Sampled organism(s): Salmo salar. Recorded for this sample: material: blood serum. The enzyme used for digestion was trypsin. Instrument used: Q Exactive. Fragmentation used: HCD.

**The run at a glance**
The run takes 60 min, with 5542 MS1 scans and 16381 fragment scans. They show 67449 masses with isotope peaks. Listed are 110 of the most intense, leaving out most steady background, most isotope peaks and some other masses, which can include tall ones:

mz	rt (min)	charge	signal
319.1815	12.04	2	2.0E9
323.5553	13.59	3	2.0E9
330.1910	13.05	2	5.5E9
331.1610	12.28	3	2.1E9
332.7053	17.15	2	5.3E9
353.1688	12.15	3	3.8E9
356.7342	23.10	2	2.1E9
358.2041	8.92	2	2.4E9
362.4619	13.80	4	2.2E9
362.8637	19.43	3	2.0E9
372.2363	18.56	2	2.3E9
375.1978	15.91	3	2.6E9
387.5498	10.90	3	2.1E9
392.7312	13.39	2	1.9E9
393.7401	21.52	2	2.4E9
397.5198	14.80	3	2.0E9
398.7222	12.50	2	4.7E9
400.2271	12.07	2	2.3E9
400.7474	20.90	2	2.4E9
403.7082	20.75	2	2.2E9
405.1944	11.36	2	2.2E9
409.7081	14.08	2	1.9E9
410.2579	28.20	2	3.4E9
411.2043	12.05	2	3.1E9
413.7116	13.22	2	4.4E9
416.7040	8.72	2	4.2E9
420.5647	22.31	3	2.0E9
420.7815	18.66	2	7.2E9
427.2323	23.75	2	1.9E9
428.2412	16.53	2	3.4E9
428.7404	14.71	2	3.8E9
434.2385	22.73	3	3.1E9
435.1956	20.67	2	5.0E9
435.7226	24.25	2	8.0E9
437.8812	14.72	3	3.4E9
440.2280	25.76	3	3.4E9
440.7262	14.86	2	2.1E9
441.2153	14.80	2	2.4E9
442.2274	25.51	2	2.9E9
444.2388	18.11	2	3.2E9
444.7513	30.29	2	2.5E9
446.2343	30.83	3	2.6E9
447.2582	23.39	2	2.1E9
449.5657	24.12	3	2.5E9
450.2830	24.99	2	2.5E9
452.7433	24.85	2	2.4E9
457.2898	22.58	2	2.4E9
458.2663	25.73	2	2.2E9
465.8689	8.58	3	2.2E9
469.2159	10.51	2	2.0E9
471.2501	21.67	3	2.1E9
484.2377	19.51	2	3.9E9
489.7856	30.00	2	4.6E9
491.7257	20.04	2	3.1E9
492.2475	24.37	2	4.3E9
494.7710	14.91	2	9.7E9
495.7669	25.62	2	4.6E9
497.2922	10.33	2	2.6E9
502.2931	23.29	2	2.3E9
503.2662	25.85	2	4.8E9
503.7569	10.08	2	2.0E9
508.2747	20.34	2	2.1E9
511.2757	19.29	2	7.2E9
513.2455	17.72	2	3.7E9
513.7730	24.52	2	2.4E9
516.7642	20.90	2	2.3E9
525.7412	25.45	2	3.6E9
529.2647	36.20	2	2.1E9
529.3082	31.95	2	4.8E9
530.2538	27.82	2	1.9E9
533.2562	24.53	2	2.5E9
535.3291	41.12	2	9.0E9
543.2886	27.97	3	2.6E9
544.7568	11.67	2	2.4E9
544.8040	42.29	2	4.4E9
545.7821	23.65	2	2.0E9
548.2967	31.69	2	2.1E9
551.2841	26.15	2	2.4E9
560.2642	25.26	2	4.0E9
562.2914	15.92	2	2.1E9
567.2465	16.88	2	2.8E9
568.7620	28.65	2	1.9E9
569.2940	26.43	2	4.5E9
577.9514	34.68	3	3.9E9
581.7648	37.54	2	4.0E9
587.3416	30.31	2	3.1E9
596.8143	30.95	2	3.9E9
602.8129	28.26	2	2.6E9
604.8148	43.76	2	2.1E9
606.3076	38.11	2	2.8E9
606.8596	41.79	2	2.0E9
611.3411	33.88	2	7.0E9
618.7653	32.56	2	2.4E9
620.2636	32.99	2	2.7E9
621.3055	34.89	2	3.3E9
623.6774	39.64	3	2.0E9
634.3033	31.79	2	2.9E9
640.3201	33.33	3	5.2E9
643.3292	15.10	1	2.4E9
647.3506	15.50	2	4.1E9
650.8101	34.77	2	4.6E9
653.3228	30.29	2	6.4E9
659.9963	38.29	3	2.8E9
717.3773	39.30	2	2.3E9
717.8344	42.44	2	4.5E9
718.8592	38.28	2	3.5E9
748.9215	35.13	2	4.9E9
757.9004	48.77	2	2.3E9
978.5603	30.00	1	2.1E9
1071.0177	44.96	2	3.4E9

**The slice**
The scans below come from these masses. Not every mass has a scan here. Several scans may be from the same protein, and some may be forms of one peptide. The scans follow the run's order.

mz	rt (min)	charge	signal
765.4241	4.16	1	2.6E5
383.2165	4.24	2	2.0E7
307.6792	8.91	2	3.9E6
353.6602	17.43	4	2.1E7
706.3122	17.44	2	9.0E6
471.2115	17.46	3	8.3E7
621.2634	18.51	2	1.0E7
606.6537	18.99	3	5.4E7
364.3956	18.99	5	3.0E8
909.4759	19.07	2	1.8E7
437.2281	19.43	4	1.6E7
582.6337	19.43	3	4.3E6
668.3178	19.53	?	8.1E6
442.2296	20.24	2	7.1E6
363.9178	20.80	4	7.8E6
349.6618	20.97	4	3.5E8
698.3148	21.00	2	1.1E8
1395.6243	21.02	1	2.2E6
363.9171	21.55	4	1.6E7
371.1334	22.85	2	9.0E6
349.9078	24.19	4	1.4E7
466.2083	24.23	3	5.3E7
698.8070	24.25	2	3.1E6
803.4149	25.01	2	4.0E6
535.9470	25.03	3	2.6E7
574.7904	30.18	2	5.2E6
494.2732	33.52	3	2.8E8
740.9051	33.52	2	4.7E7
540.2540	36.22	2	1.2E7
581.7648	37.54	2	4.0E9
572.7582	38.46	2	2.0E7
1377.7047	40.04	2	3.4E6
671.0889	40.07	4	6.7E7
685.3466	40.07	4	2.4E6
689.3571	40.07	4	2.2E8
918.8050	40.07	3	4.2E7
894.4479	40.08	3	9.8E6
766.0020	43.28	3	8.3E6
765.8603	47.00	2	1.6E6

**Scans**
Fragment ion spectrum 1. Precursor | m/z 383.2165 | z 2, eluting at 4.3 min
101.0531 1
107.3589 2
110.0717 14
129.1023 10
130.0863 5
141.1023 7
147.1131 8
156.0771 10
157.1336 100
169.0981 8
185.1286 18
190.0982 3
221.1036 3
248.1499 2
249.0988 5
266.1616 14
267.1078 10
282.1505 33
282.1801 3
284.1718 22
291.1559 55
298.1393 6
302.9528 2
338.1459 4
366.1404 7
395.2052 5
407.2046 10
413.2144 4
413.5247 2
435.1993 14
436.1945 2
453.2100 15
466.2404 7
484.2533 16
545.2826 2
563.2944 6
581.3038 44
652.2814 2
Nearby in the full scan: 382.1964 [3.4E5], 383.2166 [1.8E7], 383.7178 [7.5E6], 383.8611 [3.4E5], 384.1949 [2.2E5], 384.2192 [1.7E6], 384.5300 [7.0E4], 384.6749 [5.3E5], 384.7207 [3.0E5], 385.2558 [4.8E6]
Proposed peptide: AIPAEHK
Estimated confidence: 99%
Source protein: Hemopexin (hpxa, A0A1S3PQV6)
Peak annotations:
147.1131 → y1
284.1718 → y2
413.2144 → y3
484.2533 → y4
581.3038 → y5
291.1559 → y5++
185.1286 → b2
282.1801 → b3
129.1023 → y1-H2O
130.0863 → y1-NH3
266.1616 → y2-H2O
395.2052 → y3-H2O
466.2404 → y4-H2O
563.2944 → y5-H2O
282.1505 → y5-H2O++
157.1336 → a2
141.1023 → int PA-CO
169.0981 → int PA
249.0988 → int EH-H2O
267.1078 → int EH
298.1393 → int PAE
338.1459 → int AEH
435.1993 → int PAEH
110.0717 → imm H

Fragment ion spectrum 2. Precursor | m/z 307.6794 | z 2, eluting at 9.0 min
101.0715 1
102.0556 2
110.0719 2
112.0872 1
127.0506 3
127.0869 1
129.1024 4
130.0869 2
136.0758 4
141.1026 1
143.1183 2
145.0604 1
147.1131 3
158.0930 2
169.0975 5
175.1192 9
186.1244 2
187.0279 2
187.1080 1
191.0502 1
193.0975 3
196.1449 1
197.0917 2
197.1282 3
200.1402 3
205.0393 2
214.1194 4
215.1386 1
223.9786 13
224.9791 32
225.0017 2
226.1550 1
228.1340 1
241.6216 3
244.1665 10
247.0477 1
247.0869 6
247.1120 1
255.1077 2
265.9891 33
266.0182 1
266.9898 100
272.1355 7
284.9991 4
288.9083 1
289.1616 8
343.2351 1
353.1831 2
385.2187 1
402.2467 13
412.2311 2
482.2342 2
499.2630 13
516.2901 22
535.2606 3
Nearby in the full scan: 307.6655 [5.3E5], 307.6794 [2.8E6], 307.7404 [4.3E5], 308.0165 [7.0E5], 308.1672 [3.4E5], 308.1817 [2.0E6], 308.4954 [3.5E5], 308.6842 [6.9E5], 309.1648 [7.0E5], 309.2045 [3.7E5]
Proposed peptide: no confident match

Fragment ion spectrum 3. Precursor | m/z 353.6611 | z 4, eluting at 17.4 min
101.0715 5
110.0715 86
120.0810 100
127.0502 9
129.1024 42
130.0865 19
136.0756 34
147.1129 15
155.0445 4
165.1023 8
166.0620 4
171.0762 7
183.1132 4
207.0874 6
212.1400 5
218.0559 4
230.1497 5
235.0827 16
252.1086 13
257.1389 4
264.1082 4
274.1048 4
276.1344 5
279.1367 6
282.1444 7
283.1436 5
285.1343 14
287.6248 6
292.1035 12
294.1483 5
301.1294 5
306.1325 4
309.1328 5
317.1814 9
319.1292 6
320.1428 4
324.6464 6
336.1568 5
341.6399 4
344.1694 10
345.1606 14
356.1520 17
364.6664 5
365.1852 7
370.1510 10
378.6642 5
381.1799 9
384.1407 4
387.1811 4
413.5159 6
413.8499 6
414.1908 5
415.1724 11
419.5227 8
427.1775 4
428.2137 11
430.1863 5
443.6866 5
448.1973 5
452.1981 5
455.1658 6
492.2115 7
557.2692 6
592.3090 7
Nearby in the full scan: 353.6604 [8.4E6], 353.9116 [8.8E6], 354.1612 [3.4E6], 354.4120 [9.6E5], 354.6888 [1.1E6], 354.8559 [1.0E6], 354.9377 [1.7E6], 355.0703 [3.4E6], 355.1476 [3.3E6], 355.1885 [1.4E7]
Proposed peptide: GNHYFHFQSM(ox)K
Estimated confidence: 99%
Source protein: Hemopexin (hpxa, A0A1S3PQV6)
Peak annotations:
147.1129 → y1
294.1483 → y2
381.1799 → y3
414.1908 → y9+++
309.1328 → b3
378.6642 → b6++
452.1981 → b7++
129.1024 → y1-H2O
130.0865 → y1-NH3
230.1497 → y2-CH4SO
317.1814 → y3-CH4SO
492.2115 → y4-NH3
592.3090 → y5-CH4SO
320.1428 → y5-NH3++
155.0445 → b2-NH3
292.1035 → b3-NH3
455.1658 → b4-NH3
301.1294 → b5-H2O++
370.1510 → b6-NH3++
443.6866 → b7-NH3++
252.1086 → int NH
257.1389 → int FH-CO
276.1344 → int FQ
285.1343 → int FH
415.1724 → int NHY
448.1973 → int HYF
101.0715 → imm Q
110.0715 → imm H
120.0810 → imm F
136.0756 → imm Y

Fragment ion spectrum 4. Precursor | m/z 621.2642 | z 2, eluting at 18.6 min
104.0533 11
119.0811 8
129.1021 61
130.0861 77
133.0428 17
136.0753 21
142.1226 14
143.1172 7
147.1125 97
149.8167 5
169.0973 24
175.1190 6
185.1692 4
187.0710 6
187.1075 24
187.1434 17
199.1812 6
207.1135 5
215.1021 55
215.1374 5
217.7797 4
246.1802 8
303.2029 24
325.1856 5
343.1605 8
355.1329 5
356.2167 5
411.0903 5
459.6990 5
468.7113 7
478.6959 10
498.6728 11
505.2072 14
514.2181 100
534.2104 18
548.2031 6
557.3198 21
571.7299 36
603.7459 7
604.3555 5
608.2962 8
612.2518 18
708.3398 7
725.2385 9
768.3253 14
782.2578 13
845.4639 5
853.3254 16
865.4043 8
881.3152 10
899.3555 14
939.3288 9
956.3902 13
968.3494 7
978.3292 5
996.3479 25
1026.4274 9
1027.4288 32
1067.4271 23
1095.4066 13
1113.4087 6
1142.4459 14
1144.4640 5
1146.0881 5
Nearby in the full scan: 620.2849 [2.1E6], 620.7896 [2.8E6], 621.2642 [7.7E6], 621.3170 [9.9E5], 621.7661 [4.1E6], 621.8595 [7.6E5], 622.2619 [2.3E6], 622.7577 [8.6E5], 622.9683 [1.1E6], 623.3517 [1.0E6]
Proposed peptide: VDAGMC(cam)GPEGVK, carrying a sodium ion in place of a proton (+21.982 Da) at an undetermined site
Estimated confidence: 90%
Source protein: Hemopexin (hpxa, A0A1S3PQV6)
Peak annotations:
147.1125 → y1
246.1802 → y2
303.2029 → y3
608.2962 → y6
768.3253 → y7
956.3902 → y9
478.6959 → y9++
1027.4288 → y10
514.2181 → y10++
1142.4459 → y11
571.7299 → y11++
215.1021 → b2
343.1605 → b4
939.3288 → b9
996.3479 → b10
1095.4066 → b11
129.1021 → y1-H2O
130.0861 → y1-NH3
505.2072 → y10-H2O++
978.3292 → b10-H2O
187.1075 → a2
968.3494 → a10
1067.4271 → a11
612.2518 → precursor-H2O++
187.0710 → int DA
104.0533 → imm M
133.0428 → imm C(cam)

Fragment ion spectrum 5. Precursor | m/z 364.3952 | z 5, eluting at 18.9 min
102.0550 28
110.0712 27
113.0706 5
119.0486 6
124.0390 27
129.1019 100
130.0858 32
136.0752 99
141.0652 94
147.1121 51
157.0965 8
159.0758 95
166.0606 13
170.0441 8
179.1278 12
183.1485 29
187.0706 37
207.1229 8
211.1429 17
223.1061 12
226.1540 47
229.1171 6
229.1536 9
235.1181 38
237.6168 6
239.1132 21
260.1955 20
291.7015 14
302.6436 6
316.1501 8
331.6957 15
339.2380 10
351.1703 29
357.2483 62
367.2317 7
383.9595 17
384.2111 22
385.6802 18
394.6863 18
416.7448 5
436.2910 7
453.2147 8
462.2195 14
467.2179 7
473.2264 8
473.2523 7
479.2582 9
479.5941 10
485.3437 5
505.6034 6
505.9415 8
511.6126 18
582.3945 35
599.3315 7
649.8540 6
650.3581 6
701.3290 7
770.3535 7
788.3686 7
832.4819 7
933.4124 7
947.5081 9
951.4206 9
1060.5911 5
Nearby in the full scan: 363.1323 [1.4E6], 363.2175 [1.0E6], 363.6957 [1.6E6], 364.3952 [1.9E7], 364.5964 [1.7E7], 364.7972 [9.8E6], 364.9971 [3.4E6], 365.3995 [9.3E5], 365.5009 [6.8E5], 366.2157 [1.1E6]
Proposed peptide: VGEPHTHLDSYPKPLK
Estimated confidence: 75%
Peak annotations:
147.1121 → y1
260.1955 → y2
357.2483 → y3
179.1278 → y3++
485.3437 → y4
582.3945 → y5
291.7015 → y5++
832.4819 → y7
416.7448 → y7++
947.5081 → y8
1060.5911 → y9
599.3315 → y10++
649.8540 → y11++
479.2582 → y12+++
511.6126 → y13+++
157.0965 → b2
130.0858 → y1-NH3
339.2380 → y3-H2O
129.1019 → a2
159.0758 → int GE-CO
183.1485 → int PL-CO
187.0706 → int GE
207.1229 → int PH-CO
211.1429 → int PL
226.1540 → int PK
229.1171 → int LD
235.1181 → int PH
239.1132 → int HT
316.1501 → int LDS
436.2910 → int PKPL
473.2264 → int PHTH
701.3290 → int PHTHLD
102.0550 → imm E
110.0712 → imm H
136.0752 → imm Y
479.5941 → y12+++ 13C
650.3581 → y11++ 13C

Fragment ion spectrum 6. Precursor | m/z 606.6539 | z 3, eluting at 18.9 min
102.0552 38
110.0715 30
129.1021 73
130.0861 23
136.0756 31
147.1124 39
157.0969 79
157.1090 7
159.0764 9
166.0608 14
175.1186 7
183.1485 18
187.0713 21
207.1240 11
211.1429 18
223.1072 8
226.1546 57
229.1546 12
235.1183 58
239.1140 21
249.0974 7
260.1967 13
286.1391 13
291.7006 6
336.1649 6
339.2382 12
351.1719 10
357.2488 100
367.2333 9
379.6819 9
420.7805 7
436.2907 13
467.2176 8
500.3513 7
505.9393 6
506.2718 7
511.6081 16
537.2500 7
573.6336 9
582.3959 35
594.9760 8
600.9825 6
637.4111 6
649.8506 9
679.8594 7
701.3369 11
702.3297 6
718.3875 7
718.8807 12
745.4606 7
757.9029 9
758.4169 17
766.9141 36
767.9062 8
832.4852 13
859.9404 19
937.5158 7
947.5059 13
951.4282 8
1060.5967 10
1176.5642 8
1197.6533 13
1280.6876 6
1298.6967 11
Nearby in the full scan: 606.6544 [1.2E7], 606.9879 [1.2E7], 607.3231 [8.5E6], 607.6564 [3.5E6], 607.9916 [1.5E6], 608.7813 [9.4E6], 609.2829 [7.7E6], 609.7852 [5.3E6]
Proposed peptide: VGEPHTHLDSYPKPLK
Estimated confidence: 75%
Peak annotations:
147.1124 → y1
260.1967 → y2
357.2488 → y3
582.3959 → y5
291.7006 → y5++
745.4606 → y6
832.4852 → y7
947.5059 → y8
1060.5967 → y9
1197.6533 → y10
1298.6967 → y11
649.8506 → y11++
718.3875 → y12++
766.9141 → y13++
511.6081 → y13+++
859.9404 → y15++
573.6336 → y15+++
157.0969 → b2
286.1391 → b3
379.6819 → b7++
537.2500 → b10++
130.0861 → y1-NH3
339.2382 → y3-H2O
1280.6876 → y11-H2O
757.9029 → y13-H2O++
129.1021 → a2
600.9825 → precursor-NH3+++
159.0764 → int GE-CO
183.1485 → int PL-CO
187.0713 → int GE
207.1240 → int PH-CO
211.1429 → int PL
226.1546 → int PK
235.1183 → int PH
239.1140 → int HT
336.1649 → int PHT
436.2907 → int PKPL
701.3369 → int PHTHLD
102.0552 → imm E
110.0715 → imm H
136.0756 → imm Y

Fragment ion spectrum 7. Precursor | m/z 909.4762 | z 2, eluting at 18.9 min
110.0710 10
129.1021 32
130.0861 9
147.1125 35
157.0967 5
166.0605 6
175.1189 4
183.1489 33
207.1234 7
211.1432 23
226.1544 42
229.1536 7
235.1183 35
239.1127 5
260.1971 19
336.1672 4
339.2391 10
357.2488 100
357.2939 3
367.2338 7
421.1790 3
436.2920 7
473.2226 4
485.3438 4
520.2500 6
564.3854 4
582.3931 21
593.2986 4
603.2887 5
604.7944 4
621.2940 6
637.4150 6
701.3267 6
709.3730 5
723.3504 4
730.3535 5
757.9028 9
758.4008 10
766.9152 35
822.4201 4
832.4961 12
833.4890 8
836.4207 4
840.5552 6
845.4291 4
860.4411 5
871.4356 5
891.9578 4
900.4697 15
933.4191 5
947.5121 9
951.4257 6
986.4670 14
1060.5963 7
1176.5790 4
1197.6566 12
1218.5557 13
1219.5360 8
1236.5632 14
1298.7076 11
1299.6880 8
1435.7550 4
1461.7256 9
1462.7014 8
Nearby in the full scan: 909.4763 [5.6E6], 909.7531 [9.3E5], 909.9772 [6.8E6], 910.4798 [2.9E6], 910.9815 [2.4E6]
Proposed peptide: VGEPHTHLDSYPKPLK
Estimated confidence: 75%
Peak annotations:
147.1125 → y1
260.1971 → y2
357.2488 → y3
485.3438 → y4
582.3931 → y5
832.4961 → y7
947.5121 → y8
1060.5963 → y9
1197.6566 → y10
1298.7076 → y11
1435.7550 → y12
766.9152 → y13++
157.0967 → b2
520.2500 → b5
621.2940 → b6
871.4356 → b8
986.4670 → b9
1236.5632 → b11
1461.7256 → b13
836.4207 → b15++
130.0861 → y1-NH3
339.2391 → y3-H2O
709.3730 → y12-H2O++
757.9028 → y13-H2O++
758.4008 → y13-NH3++
822.4201 → y14-H2O++
603.2887 → b6-H2O
1218.5557 → b11-H2O
129.1021 → a2
593.2986 → a6
900.4697 → precursor-H2O++
183.1489 → int PL-CO
207.1234 → int PH-CO
211.1432 → int PL
226.1544 → int PK
235.1183 → int PH
239.1127 → int HT
336.1672 → int PHT
421.1790 → int GEPH
436.2920 → int PKPL
473.2226 → int PHTH
110.0710 → imm H

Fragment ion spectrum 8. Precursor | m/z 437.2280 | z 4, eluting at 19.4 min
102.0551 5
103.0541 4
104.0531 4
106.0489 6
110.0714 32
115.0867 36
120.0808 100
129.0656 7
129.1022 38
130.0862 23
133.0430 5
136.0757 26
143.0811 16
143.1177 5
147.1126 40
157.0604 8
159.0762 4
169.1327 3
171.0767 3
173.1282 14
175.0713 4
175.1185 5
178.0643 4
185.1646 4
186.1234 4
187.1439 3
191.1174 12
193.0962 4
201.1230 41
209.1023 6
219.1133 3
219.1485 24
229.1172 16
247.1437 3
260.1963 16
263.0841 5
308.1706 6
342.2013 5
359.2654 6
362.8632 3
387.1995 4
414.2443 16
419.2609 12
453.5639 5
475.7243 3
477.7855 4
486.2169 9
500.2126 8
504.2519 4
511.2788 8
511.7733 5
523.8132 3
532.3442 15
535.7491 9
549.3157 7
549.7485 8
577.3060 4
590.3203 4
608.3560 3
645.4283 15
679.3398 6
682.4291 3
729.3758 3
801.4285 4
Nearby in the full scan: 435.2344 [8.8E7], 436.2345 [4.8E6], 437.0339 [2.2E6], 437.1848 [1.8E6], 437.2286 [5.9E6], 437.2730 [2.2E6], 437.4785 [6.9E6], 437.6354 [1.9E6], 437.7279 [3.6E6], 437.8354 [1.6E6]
Proposed peptide: AAFVC(cam)QDHHIAHVIK
Estimated confidence: 90%
Source protein: Hemopexin (hpxa, A0A1S3PQV6)
Peak annotations:
147.1126 → y1
260.1963 → y2
359.2654 → y3
477.7855 → y8++
679.3398 → y11++
143.0811 → b2
129.1022 → y1-H2O
130.0862 → y1-NH3
590.3203 → y10-H2O++
115.0867 → a2
308.1706 → int AHV
110.0714 → imm H
120.0808 → imm F
133.0430 → imm C(cam)

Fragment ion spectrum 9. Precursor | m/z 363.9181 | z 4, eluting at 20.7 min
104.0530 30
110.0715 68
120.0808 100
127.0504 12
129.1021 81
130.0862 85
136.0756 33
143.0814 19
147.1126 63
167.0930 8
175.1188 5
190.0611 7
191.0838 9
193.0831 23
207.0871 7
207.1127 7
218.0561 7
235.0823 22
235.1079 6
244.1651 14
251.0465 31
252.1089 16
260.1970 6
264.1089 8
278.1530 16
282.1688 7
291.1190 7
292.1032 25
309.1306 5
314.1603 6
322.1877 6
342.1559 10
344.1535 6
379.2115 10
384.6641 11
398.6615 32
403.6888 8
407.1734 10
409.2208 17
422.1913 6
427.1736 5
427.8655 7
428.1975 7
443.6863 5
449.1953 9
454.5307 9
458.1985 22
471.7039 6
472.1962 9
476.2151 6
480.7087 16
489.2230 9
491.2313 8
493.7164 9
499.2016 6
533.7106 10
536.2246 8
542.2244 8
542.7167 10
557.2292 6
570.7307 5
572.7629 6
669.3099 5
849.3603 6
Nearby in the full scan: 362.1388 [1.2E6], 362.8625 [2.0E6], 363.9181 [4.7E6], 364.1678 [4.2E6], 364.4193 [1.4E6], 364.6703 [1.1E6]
Relative to scan 3, this peptide measures about 41.03 Da heavier. Shared peaks include scan 3's b3 and y1. Shifted by that mass, divided by the ion's charge: that scan's y9+++ to 427.8655.
Proposed peptide: GNHYFH(cam)FQSMK
Estimated confidence: 70%
Source protein: Hemopexin (hpxa, A0A1S3PQV6), if the peptide is right
Peak annotations:
147.1126 → y1
278.1530 → y2
491.2313 → y7++
572.7629 → y8++
427.8655 → y9+++
309.1306 → b3
472.1962 → b4
407.1734 → b6++
480.7087 → b7++
129.1021 → y1-H2O
130.0862 → y1-NH3
476.2151 → y4-NH3
291.1190 → b3-H2O
292.1032 → b3-NH3
398.6615 → b6-NH3++
471.7039 → b7-H2O++
536.2246 → b8-NH3++
252.1089 → int NH
314.1603 → int FH(cam)-CO
342.1559 → int FH(cam)
489.2230 → int FH(cam)F
104.0530 → imm M
110.0715 → imm H
120.0808 → imm F
136.0756 → imm Y
428.1975 → y9+++ 13C

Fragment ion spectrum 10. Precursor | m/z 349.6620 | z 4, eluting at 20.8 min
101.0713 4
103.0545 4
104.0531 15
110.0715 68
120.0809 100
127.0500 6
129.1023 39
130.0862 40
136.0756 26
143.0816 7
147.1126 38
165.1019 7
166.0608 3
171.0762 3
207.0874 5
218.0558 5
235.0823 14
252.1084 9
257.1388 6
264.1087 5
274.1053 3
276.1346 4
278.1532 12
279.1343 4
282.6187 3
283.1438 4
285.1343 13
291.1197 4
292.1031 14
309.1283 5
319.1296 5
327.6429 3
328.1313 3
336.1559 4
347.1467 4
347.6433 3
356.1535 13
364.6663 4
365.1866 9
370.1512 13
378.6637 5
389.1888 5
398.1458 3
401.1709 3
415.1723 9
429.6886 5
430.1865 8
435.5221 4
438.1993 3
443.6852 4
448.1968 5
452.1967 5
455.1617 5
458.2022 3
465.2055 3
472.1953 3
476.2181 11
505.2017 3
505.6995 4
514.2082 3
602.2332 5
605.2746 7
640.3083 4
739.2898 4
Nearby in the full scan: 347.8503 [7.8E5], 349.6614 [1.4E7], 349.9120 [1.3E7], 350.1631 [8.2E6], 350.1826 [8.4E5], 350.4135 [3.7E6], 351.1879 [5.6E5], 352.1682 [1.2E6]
Against scan 3, the neutral mass is about 16.00 Da lighter. Shared peaks include that scan's b3, b6++, b7++ and y1. Moved by the same mass: scan 3's y2 to 278.1532, y3 to 365.1866.
Proposed peptide: GNHYFHFQSMK
Estimated confidence: 99%
Source protein: Hemopexin (hpxa, A0A1S3PQV6)
Peak annotations:
147.1126 → y1
278.1532 → y2
365.1866 → y3
640.3083 → y5
389.1888 → y6++
309.1283 → b3
472.1953 → b4
378.6637 → b6++
452.1967 → b7++
129.1023 → y1-H2O
130.0862 → y1-NH3
476.2181 → y4-NH3
291.1197 → b3-H2O
292.1031 → b3-NH3
455.1617 → b4-NH3
602.2332 → b5-NH3
739.2898 → b6-NH3
370.1512 → b6-NH3++
443.6852 → b7-NH3++
252.1084 → int NH
257.1388 → int FH-CO
276.1346 → int FQ
285.1343 → int FH
415.1723 → int NHY
448.1968 → int HYF
101.0713 → imm Q
104.0531 → imm M
110.0715 → imm H
120.0809 → imm F
136.0756 → imm Y

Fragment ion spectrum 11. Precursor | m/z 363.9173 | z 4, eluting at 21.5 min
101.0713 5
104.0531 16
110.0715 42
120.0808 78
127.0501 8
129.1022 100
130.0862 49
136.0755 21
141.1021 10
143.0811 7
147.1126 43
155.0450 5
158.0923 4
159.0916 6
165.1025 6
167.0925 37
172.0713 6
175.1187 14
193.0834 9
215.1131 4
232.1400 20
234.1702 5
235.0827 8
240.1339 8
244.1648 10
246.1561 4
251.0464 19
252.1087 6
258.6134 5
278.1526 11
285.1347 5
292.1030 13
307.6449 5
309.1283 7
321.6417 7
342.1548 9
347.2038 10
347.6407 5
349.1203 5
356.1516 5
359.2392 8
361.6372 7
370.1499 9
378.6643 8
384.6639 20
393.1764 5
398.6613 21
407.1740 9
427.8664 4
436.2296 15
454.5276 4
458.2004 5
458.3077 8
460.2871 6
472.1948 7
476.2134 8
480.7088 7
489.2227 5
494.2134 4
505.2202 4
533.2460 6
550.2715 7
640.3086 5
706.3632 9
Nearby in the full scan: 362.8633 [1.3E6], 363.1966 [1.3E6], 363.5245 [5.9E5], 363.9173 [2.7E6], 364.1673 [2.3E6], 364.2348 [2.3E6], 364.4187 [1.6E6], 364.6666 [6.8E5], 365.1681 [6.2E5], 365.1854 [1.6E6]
Compared with scan 10, this peptide measures about 57.02 Da heavier. Shared peaks include scan 10's b3, b4, y1, y2 and y5. Shifted by that mass, divided by the ion's charge: that scan's b6++ to 407.1740, b7++ to 480.7088.
Proposed peptide: GNHYFH(cam)FQSMK
Estimated confidence: 70%
Source protein: Hemopexin (hpxa, A0A1S3PQV6), if the peptide is right
Peak annotations:
147.1126 → y1
278.1526 → y2
640.3086 → y5
427.8664 → y9+++
172.0713 → b2
309.1283 → b3
472.1948 → b4
407.1740 → b6++
480.7088 → b7++
129.1022 → y1-H2O
130.0862 → y1-NH3
476.2134 → y4-NH3
155.0450 → b2-NH3
292.1030 → b3-NH3
398.6613 → b6-NH3++
252.1087 → int NH
342.1548 → int FH(cam)
489.2227 → int FH(cam)F
505.2202 → int YFH(cam)
101.0713 → imm Q
104.0531 → imm M
110.0715 → imm H
120.0808 → imm F
136.0755 → imm Y

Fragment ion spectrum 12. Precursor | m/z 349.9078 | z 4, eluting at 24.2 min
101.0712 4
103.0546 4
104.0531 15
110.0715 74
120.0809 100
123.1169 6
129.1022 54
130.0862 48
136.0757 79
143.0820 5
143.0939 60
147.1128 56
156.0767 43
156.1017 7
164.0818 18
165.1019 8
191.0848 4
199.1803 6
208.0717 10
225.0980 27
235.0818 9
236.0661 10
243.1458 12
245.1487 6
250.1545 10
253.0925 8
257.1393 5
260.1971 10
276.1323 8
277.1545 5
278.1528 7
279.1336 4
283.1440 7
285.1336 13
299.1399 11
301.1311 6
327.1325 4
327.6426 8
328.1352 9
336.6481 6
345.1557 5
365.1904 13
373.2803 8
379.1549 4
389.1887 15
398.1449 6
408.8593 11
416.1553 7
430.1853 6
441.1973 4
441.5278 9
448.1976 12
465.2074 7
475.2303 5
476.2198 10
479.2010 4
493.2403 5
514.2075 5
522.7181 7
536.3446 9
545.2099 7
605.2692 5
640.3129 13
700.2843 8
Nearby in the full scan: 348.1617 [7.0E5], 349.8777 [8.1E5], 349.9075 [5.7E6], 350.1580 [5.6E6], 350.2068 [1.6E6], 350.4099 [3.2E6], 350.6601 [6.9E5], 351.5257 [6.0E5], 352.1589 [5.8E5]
Relative to scan 10, this peptide measures about 0.98 Da heavier. Shared peaks include that scan's y1, y2, y3, y5 and y6++. Shifted by that mass, divided by the ion's charge: scan 10's b6++ to 379.1549.
Proposed peptide: GN(deam)HYFHFQSMK
Estimated confidence: 90%
Source protein: Hemopexin (hpxa, A0A1S3PQV6)
Peak annotations:
147.1128 → y1
278.1528 → y2
365.1904 → y3
493.2403 → y4
640.3129 → y5
389.1887 → y6++
408.8593 → y9+++
379.1549 → b6++
129.1022 → y1-H2O
130.0862 → y1-NH3
475.2303 → y4-H2O
476.2198 → y4-NH3
225.0980 → int N(deam)H-CO
253.0925 → int N(deam)H
257.1393 → int FH-CO
276.1323 → int FQ
285.1336 → int FH
301.1311 → int HY
416.1553 → int N(deam)HY
448.1976 → int HYF
101.0712 → imm Q
104.0531 → imm M
110.0715 → imm H
120.0809 → imm F
136.0757 → imm Y

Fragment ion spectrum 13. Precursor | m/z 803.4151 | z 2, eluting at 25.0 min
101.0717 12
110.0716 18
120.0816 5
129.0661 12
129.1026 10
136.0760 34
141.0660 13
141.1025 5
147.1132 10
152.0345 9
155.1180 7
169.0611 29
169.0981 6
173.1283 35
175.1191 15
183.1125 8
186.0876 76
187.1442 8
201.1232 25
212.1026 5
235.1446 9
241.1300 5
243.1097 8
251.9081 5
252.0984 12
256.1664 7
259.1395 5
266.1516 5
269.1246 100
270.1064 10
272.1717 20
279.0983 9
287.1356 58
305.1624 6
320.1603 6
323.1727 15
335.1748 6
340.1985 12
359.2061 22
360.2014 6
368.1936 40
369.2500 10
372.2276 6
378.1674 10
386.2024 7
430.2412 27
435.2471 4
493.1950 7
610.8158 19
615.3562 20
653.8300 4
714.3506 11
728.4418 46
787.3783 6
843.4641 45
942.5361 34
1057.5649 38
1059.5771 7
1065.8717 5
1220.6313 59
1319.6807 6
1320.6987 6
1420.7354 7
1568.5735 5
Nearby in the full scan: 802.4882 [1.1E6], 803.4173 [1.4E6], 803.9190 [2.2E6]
Proposed peptide: GQTVYDVDLK(cam)ASPR
Estimated confidence: 90%
Source protein: Hemopexin (hpxa, A0A1S3PQV6)
Peak annotations:
175.1191 → y1
272.1717 → y2
359.2061 → y3
430.2412 → y4
615.3562 → y5
728.4418 → y6
843.4641 → y7
942.5361 → y8
1057.5649 → y9
1220.6313 → y10
610.8158 → y10++
1319.6807 → y11
1420.7354 → y12
186.0876 → b2
287.1356 → b3
386.2024 → b4
169.0611 → b2-NH3
269.1246 → b3-H2O
270.1064 → b3-NH3
368.1936 → b4-H2O
259.1395 → a3
173.1283 → int TV-CO
183.1125 → int TV-H2O
201.1232 → int TV
279.0983 → int YD
378.1674 → int VYD
493.1950 → int YDVD
101.0717 → imm Q
136.0760 → imm Y

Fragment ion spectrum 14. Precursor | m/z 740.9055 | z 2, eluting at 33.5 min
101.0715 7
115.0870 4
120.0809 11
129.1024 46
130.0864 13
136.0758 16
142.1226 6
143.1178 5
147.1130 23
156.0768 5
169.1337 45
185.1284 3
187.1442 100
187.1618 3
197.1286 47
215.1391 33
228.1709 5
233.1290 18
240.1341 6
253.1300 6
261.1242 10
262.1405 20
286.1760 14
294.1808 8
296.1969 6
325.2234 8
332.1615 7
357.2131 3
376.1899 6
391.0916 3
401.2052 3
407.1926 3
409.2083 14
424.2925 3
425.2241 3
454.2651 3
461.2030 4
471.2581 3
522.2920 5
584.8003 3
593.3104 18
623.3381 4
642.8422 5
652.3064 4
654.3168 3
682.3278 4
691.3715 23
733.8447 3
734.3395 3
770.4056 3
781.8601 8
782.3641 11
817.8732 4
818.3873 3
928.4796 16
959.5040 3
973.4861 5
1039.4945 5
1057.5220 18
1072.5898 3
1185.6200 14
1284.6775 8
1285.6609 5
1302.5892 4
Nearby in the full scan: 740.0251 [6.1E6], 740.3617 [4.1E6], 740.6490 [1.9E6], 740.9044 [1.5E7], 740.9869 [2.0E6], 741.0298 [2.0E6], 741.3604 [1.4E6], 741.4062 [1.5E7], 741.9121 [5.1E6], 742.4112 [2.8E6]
Proposed peptide: VPVKEGTFTLFDK
Estimated confidence: 99%
Source protein: Hemopexin (hpxa, A0A1S3PQV6)
Peak annotations:
147.1130 → y1
262.1405 → y2
409.2083 → y3
522.2920 → y4
623.3381 → y5
770.4056 → y6
928.4796 → y8
1057.5220 → y9
1185.6200 → y10
593.3104 → y10++
1284.6775 → y11
642.8422 → y11++
691.3715 → y12++
197.1286 → b2
296.1969 → b3
424.2925 → b4
1072.5898 → b10
129.1024 → y1-H2O
130.0864 → y1-NH3
1039.4945 → y9-H2O
584.8003 → y10-NH3++
471.2581 → b9-H2O++
169.1337 → a2
187.1442 → int TL-CO
215.1391 → int TL
228.1709 → int VK
325.2234 → int PVK
357.2131 → int VKE
407.1926 → int GTFT
454.2651 → int PVKE
120.0809 → imm F

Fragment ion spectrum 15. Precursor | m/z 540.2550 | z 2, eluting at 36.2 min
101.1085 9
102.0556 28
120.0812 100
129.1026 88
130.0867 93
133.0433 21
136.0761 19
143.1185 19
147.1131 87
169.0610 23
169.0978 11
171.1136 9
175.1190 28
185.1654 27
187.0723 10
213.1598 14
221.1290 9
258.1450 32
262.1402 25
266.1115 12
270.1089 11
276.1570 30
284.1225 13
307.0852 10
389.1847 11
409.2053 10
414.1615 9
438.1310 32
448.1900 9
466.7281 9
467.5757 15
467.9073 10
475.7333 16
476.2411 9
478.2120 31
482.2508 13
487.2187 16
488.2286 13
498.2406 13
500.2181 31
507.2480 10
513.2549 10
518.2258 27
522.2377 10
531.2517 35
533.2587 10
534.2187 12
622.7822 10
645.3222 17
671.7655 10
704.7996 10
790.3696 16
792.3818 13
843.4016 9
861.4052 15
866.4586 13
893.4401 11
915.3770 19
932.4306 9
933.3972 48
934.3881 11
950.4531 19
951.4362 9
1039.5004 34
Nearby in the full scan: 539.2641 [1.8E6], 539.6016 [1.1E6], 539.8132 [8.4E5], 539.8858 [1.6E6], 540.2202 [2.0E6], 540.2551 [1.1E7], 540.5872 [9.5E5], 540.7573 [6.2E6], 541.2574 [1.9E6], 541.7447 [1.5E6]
Proposed peptide: EGTFTLFDK, carrying a sodium ion in place of a proton (+21.982 Da) at an undetermined site
Estimated confidence: 90%
Source protein: Hemopexin (hpxa, A0A1S3PQV6)
Peak annotations:
147.1131 → y1
284.1225 → y2
645.3222 → y5
893.4401 → y7
950.4531 → y8
475.7333 → y8++
187.0723 → b2
933.3972 → b8
129.1026 → y1-H2O
130.0867 → y1-NH3
266.1115 → y2-H2O
414.1615 → y3-NH3
466.7281 → y8-H2O++
169.0610 → b2-H2O
270.1089 → b3-H2O
518.2258 → b5-H2O
915.3770 → b8-H2O
102.0556 → a1
531.2517 → precursor-H2O++
101.1085 → imm K
120.0812 → imm F

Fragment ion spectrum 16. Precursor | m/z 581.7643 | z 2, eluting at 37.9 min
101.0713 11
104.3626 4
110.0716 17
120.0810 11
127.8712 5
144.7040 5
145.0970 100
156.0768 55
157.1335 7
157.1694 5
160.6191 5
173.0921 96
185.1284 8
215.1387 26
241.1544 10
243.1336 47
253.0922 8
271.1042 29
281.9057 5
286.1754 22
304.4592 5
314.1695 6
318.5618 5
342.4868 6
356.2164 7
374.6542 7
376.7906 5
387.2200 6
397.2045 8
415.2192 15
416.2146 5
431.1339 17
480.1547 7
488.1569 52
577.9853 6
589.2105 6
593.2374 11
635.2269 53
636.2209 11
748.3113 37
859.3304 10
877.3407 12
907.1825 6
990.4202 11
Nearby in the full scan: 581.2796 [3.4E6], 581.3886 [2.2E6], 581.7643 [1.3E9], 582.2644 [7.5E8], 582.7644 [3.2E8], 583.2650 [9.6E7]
Proposed peptide: TALELFGC(cam)DH
Estimated confidence: 99%
Source protein: Hemopexin (hpxa, A0A1S3PQV6)
Peak annotations:
156.0768 → y1
271.1042 → y2
431.1339 → y3
488.1569 → y4
635.2269 → y5
748.3113 → y6
374.6542 → y6++
877.3407 → y7
990.4202 → y8
173.0921 → b2
286.1754 → b3
415.2192 → b4
253.0922 → y2-H2O
859.3304 → y7-H2O
397.2045 → b4-H2O
145.0970 → a2
157.1335 → int AL-CO
185.1284 → int AL
215.1387 → int LE-CO
243.1336 → int LE
314.1695 → int ALE
356.2164 → int LEL
480.1547 → int FGC(cam)D
110.0716 → imm H
120.0810 → imm F

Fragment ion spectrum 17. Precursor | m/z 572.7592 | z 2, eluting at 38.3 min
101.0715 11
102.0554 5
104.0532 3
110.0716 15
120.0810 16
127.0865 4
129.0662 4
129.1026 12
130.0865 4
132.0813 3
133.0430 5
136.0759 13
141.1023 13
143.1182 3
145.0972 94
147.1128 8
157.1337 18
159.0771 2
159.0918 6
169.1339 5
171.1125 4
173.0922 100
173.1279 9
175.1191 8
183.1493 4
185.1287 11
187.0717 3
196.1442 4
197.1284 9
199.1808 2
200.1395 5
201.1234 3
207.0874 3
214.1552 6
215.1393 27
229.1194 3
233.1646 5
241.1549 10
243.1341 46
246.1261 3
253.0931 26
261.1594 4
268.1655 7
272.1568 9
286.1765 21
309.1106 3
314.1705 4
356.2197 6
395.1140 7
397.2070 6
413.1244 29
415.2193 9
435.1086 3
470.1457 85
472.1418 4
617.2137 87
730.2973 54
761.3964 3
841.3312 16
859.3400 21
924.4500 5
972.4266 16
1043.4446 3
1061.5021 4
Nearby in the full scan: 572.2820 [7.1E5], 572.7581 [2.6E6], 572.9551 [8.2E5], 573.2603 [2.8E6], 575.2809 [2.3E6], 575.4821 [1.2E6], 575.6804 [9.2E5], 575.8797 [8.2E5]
Against scan 16, this peptide measures about 18.01 Da lighter. The peaks in common include that scan's b2, b3 and b4. Shifted by that mass: scan 16's y2 to 253.0931, y3 to 413.1244, y4 to 470.1457, y5 to 617.2137, y6 to 730.2973.
Proposed peptide: TALELFGC(cam)D(-h2o)H
Estimated confidence: 90%
Source protein: Hemopexin (hpxa, A0A1S3PQV6)
Peak annotations:
253.0931 → y2
413.1244 → y3
470.1457 → y4
617.2137 → y5
309.1106 → y5++
730.2973 → y6
859.3400 → y7
972.4266 → y8
173.0922 → b2
286.1765 → b3
415.2193 → b4
395.1140 → y3-H2O
841.3312 → y7-H2O
268.1655 → b3-H2O
397.2070 → b4-H2O
145.0972 → a2
157.1337 → int AL-CO
185.1287 → int AL
215.1393 → int LE-CO
233.1646 → int LF-CO
243.1341 → int LE
261.1594 → int LF
314.1705 → int ALE
356.2197 → int LEL
102.0554 → imm E
110.0716 → imm H
120.0810 → imm F
133.0430 → imm C(cam)

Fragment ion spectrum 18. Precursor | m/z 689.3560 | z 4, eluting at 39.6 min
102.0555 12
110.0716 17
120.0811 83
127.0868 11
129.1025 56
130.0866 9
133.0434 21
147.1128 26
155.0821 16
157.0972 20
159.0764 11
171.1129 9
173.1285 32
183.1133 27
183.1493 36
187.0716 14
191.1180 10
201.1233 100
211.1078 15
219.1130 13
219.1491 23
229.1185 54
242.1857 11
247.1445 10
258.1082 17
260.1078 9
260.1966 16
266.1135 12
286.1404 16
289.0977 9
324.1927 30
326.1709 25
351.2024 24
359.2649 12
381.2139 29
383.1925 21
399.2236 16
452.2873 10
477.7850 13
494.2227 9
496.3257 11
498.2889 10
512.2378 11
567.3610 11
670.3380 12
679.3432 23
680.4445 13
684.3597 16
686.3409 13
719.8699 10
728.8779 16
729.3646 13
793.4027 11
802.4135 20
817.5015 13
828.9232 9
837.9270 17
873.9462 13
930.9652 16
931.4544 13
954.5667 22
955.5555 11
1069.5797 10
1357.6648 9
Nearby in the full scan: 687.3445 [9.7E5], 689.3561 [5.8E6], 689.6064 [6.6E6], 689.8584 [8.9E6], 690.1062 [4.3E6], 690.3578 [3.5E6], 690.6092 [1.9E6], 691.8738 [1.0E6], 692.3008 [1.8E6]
Compared with scan 8, this peptide measures about 1008.51 Da heavier. Shared peaks include that scan's y1, y2, y3, y8++ and y11++.
Proposed peptide: EVLGVEGPIDAAFVC(cam)QDHHIAHVIK
Estimated confidence: 99%
Source protein: Hemopexin (hpxa, A0A1S3PQV6)
Peak annotations:
147.1128 → y1
260.1966 → y2
359.2649 → y3
496.3257 → y4
567.3610 → y5
680.4445 → y6
817.5015 → y7
954.5667 → y8
477.7850 → y8++
1069.5797 → y9
1357.6648 → y11
679.3432 → y11++
728.8779 → y12++
802.4135 → y13++
837.9270 → y14++
930.9652 → y16++
229.1185 → b2
399.2236 → b4
498.2889 → b5
684.3597 → b7
129.1025 → y1-H2O
130.0866 → y1-NH3
242.1857 → y2-H2O
670.3380 → y11-H2O++
719.8699 → y12-H2O++
793.4027 → y13-H2O++
828.9232 → y14-H2O++
211.1078 → b2-H2O
324.1927 → b3-H2O
381.2139 → b4-H2O
102.0555 → a1
201.1233 → a2
127.0868 → int GP-CO
155.0821 → int GP
157.0972 → int GV
159.0764 → int EG-CO
171.1129 → int LG
187.0716 → int EG
191.1180 → int AF-CO
219.1130 → int AF
219.1491 → int FV-CO
247.1445 → int FV
258.1082 → int DAA
260.1078 → int VC(cam)
286.1404 → int GVE
289.0977 → int C(cam)Q
326.1709 → int PID
383.1925 → int VEGP
110.0716 → imm H
120.0811 → imm F
133.0434 → imm C(cam)

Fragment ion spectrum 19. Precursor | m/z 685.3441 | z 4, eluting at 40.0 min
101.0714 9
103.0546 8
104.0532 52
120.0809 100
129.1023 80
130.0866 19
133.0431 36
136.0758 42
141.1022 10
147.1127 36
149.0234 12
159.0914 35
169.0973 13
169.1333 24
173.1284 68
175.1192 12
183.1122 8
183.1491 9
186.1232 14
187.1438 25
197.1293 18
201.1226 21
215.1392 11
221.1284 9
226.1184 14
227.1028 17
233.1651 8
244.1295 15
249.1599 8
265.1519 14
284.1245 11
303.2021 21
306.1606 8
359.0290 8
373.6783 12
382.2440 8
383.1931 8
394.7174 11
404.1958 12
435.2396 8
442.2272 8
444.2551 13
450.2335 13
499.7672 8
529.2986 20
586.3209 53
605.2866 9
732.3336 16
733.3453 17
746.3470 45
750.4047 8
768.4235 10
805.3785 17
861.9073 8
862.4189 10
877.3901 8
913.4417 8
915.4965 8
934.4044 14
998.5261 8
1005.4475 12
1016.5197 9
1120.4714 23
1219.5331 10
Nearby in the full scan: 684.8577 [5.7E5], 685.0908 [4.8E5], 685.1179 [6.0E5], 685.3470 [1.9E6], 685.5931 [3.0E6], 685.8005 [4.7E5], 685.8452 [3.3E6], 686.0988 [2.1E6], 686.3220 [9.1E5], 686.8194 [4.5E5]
Proposed peptide: VPVK(cam)EGTFTLFDKVDAGMC(cam)GPEGVK
Estimated confidence: 60%
Source protein: Hemopexin (hpxa, A0A1S3PQV6), if the peptide is right
Peak annotations:
147.1127 → y1
303.2021 → y3
529.2986 → y5
265.1519 → y5++
586.3209 → y6
746.3470 → y7
373.6783 → y7++
877.3901 → y8
934.4044 → y9
1005.4475 → y10
1120.4714 → y11
1219.5331 → y12
805.3785 → y15++
861.9073 → y16++
197.1293 → b2
768.4235 → b7
915.4965 → b8
129.1023 → y1-H2O
130.0866 → y1-NH3
750.4047 → b7-H2O
998.5261 → b9-H2O
499.7672 → b9-H2O++
169.1333 → a2
187.1438 → int TL-CO
215.1392 → int TL
227.1028 → int PE
244.1295 → int DK
284.1245 → int GPE
382.2440 → int PVK(cam)
383.1931 → int PEGV
104.0532 → imm M
120.0809 → imm F
133.0431 → imm C(cam)

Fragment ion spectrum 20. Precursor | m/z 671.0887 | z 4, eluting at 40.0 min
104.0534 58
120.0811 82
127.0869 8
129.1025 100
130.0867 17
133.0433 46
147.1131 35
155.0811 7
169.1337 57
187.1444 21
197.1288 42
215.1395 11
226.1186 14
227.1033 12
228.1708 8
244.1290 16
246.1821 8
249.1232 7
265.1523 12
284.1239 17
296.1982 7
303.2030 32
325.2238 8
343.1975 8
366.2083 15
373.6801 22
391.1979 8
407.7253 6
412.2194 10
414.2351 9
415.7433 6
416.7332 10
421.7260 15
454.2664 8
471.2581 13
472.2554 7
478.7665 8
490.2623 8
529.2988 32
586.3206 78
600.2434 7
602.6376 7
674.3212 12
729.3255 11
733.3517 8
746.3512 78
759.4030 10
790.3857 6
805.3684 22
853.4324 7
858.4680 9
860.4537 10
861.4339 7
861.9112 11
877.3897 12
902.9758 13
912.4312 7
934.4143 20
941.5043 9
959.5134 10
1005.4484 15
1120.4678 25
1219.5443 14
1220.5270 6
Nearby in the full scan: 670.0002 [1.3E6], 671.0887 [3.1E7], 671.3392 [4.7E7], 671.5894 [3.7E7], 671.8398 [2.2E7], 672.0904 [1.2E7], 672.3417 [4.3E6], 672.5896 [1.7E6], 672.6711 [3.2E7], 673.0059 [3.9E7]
Against scan 14, this peptide measures about 1200.53 Da heavier. Shared peaks include scan 14's b2, b3 and y1.
Proposed peptide: VPVKEGTFTLFDKVDAGMC(cam)GPEGVK
Estimated confidence: 99%
Source protein: Hemopexin (hpxa, A0A1S3PQV6)
Peak annotations:
147.1131 → y1
246.1821 → y2
303.2030 → y3
529.2988 → y5
265.1523 → y5++
586.3206 → y6
746.3512 → y7
373.6801 → y7++
877.3897 → y8
934.4143 → y9
1005.4484 → y10
1120.4678 → y11
1219.5443 → y12
674.3212 → y13++
805.3684 → y15++
861.9112 → y16++
912.4312 → y17++
861.4339 → y24+++
197.1288 → b2
296.1982 → b3
858.4680 → b8
959.5134 → b9
902.9758 → b17++
129.1025 → y1-H2O
130.0867 → y1-NH3
228.1708 → y2-H2O
414.2351 → y4-H2O
729.3255 → y7-NH3
941.5043 → b9-H2O
471.2581 → b9-H2O++
169.1337 → a2
127.0869 → int GP-CO
155.0811 → int GP
187.1444 → int TL-CO
215.1395 → int TL
227.1033 → int PE
244.1290 → int DK
249.1232 → int TF
284.1239 → int GPE
325.2238 → int PVK
343.1975 → int DKV
391.1979 → int FDK
454.2664 → int PVKE
490.2623 → int FDKV
104.0534 → imm M
120.0811 → imm F
133.0433 → imm C(cam)

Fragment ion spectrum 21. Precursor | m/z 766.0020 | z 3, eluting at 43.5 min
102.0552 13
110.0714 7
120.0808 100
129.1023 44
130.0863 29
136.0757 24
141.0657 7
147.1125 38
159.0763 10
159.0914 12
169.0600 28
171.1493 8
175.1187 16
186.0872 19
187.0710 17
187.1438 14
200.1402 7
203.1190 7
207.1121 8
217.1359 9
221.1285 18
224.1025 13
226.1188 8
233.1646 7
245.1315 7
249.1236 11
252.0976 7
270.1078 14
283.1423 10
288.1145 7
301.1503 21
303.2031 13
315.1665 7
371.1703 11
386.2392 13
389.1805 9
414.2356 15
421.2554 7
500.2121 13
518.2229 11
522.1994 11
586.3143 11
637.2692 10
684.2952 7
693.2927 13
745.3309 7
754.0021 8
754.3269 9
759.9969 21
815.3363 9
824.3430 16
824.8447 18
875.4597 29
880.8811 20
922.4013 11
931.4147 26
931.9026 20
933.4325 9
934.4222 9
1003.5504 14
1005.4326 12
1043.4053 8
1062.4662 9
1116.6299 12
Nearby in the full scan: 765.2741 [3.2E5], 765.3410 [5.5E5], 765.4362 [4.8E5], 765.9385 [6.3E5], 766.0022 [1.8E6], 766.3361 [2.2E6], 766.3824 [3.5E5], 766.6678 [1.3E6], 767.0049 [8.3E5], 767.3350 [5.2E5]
Proposed peptide: unknown

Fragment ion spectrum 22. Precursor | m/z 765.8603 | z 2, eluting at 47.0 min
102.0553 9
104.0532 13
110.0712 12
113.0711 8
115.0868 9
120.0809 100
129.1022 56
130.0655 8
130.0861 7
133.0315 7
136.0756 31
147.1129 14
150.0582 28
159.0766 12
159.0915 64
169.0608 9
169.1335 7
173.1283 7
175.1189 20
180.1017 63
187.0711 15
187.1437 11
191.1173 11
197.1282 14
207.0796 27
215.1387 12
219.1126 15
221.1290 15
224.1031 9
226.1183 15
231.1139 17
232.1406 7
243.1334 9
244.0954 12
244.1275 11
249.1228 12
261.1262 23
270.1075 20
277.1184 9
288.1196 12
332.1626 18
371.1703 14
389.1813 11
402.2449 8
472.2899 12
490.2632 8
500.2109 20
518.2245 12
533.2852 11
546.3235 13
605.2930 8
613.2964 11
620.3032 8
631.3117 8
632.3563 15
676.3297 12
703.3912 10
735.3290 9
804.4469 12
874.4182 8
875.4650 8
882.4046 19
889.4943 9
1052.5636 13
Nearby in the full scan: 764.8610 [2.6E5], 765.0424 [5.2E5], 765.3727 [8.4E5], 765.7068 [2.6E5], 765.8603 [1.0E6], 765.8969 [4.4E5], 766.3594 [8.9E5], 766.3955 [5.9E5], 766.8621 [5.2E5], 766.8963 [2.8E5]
Proposed peptide: EGTFTLFDKVDAGM
Estimated confidence: 99%
Source protein: Hemopexin (hpxa, A0A1S3PQV6)
Peak annotations:
150.0582 → y1
207.0796 → y2
620.3032 → y6
735.3290 → y7
882.4046 → y8
187.0711 → b2
288.1196 → b3
613.2964 → y11-H2O++
169.0608 → b2-H2O
270.1075 → b3-H2O
518.2245 → b5-H2O
631.3117 → b6-H2O
102.0553 → a1
159.0766 → a2
490.2632 → int FDKV
104.0532 → imm M
120.0809 → imm F

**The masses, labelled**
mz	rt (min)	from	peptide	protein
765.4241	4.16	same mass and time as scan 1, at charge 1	AIPAEHK	hpxa
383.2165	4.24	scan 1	AIPAEHK	hpxa
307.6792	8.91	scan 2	unknown	-
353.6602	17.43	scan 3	GNHYFHFQSM(ox)K	hpxa
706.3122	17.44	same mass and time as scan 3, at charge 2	GNHYFHFQSM(ox)K	hpxa
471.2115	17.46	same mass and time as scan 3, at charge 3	GNHYFHFQSM(ox)K	hpxa
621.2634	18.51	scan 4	VDAGMC(cam)GPEGVK plus a sodium ion in place of a proton (+21.982 Da), site not determined	hpxa
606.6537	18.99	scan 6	VGEPHTHLDSYPKPLK (uncertain)	-
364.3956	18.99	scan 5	VGEPHTHLDSYPKPLK (uncertain)	-
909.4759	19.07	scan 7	VGEPHTHLDSYPKPLK (uncertain)	-
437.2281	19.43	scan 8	AAFVC(cam)QDHHIAHVIK	hpxa
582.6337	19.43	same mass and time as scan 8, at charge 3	AAFVC(cam)QDHHIAHVIK	hpxa
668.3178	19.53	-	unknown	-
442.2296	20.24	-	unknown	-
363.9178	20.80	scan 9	GNHYFH(cam)FQSMK (uncertain)	hpxa, if the peptide is right
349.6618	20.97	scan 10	GNHYFHFQSMK	hpxa
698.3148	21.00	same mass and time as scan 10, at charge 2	GNHYFHFQSMK	hpxa
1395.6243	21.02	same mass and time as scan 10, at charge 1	GNHYFHFQSMK	hpxa
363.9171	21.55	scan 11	GNHYFH(cam)FQSMK (uncertain)	hpxa, if the peptide is right
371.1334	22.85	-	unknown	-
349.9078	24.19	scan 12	GN(deam)HYFHFQSMK	hpxa
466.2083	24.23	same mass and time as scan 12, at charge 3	GN(deam)HYFHFQSMK	hpxa
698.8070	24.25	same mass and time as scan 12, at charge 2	GN(deam)HYFHFQSMK	hpxa
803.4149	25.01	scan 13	GQTVYDVDLK(cam)ASPR	hpxa
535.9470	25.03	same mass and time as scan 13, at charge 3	GQTVYDVDLK(cam)ASPR	hpxa
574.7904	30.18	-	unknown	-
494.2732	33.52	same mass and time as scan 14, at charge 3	VPVKEGTFTLFDK	hpxa
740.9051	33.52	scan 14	VPVKEGTFTLFDK	hpxa
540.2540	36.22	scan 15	EGTFTLFDK, carrying a sodium ion in place of a proton (+21.982 Da) at an undetermined site	hpxa
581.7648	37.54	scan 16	TALELFGC(cam)DH	hpxa
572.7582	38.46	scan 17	TALELFGC(cam)D(-h2o)H	hpxa
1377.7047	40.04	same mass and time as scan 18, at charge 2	EVLGVEGPIDAAFVC(cam)QDHHIAHVIK	hpxa
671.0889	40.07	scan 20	VPVKEGTFTLFDKVDAGMC(cam)GPEGVK	hpxa
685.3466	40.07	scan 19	VPVK(cam)EGTFTLFDKVDAGMC(cam)GPEGVK (uncertain)	hpxa, if the peptide is right
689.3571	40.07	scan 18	EVLGVEGPIDAAFVC(cam)QDHHIAHVIK	hpxa
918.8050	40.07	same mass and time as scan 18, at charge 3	EVLGVEGPIDAAFVC(cam)QDHHIAHVIK	hpxa
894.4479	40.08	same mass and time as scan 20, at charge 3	VPVKEGTFTLFDKVDAGMC(cam)GPEGVK	hpxa
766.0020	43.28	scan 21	unknown	-
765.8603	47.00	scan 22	EGTFTLFDKVDAGM	hpxa

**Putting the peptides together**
- Scans 1, 3, 4, 8, 10, 12, 13, 14, 15, 16, 17, 18, 20 and 22: 11 peptides of Hemopexin (hpxa, A0A1S3PQV6). These scans cover residues 348-411, 415-425 and 432-448 of its 448 residues. Scans 9, 11 and 19 may belong here too.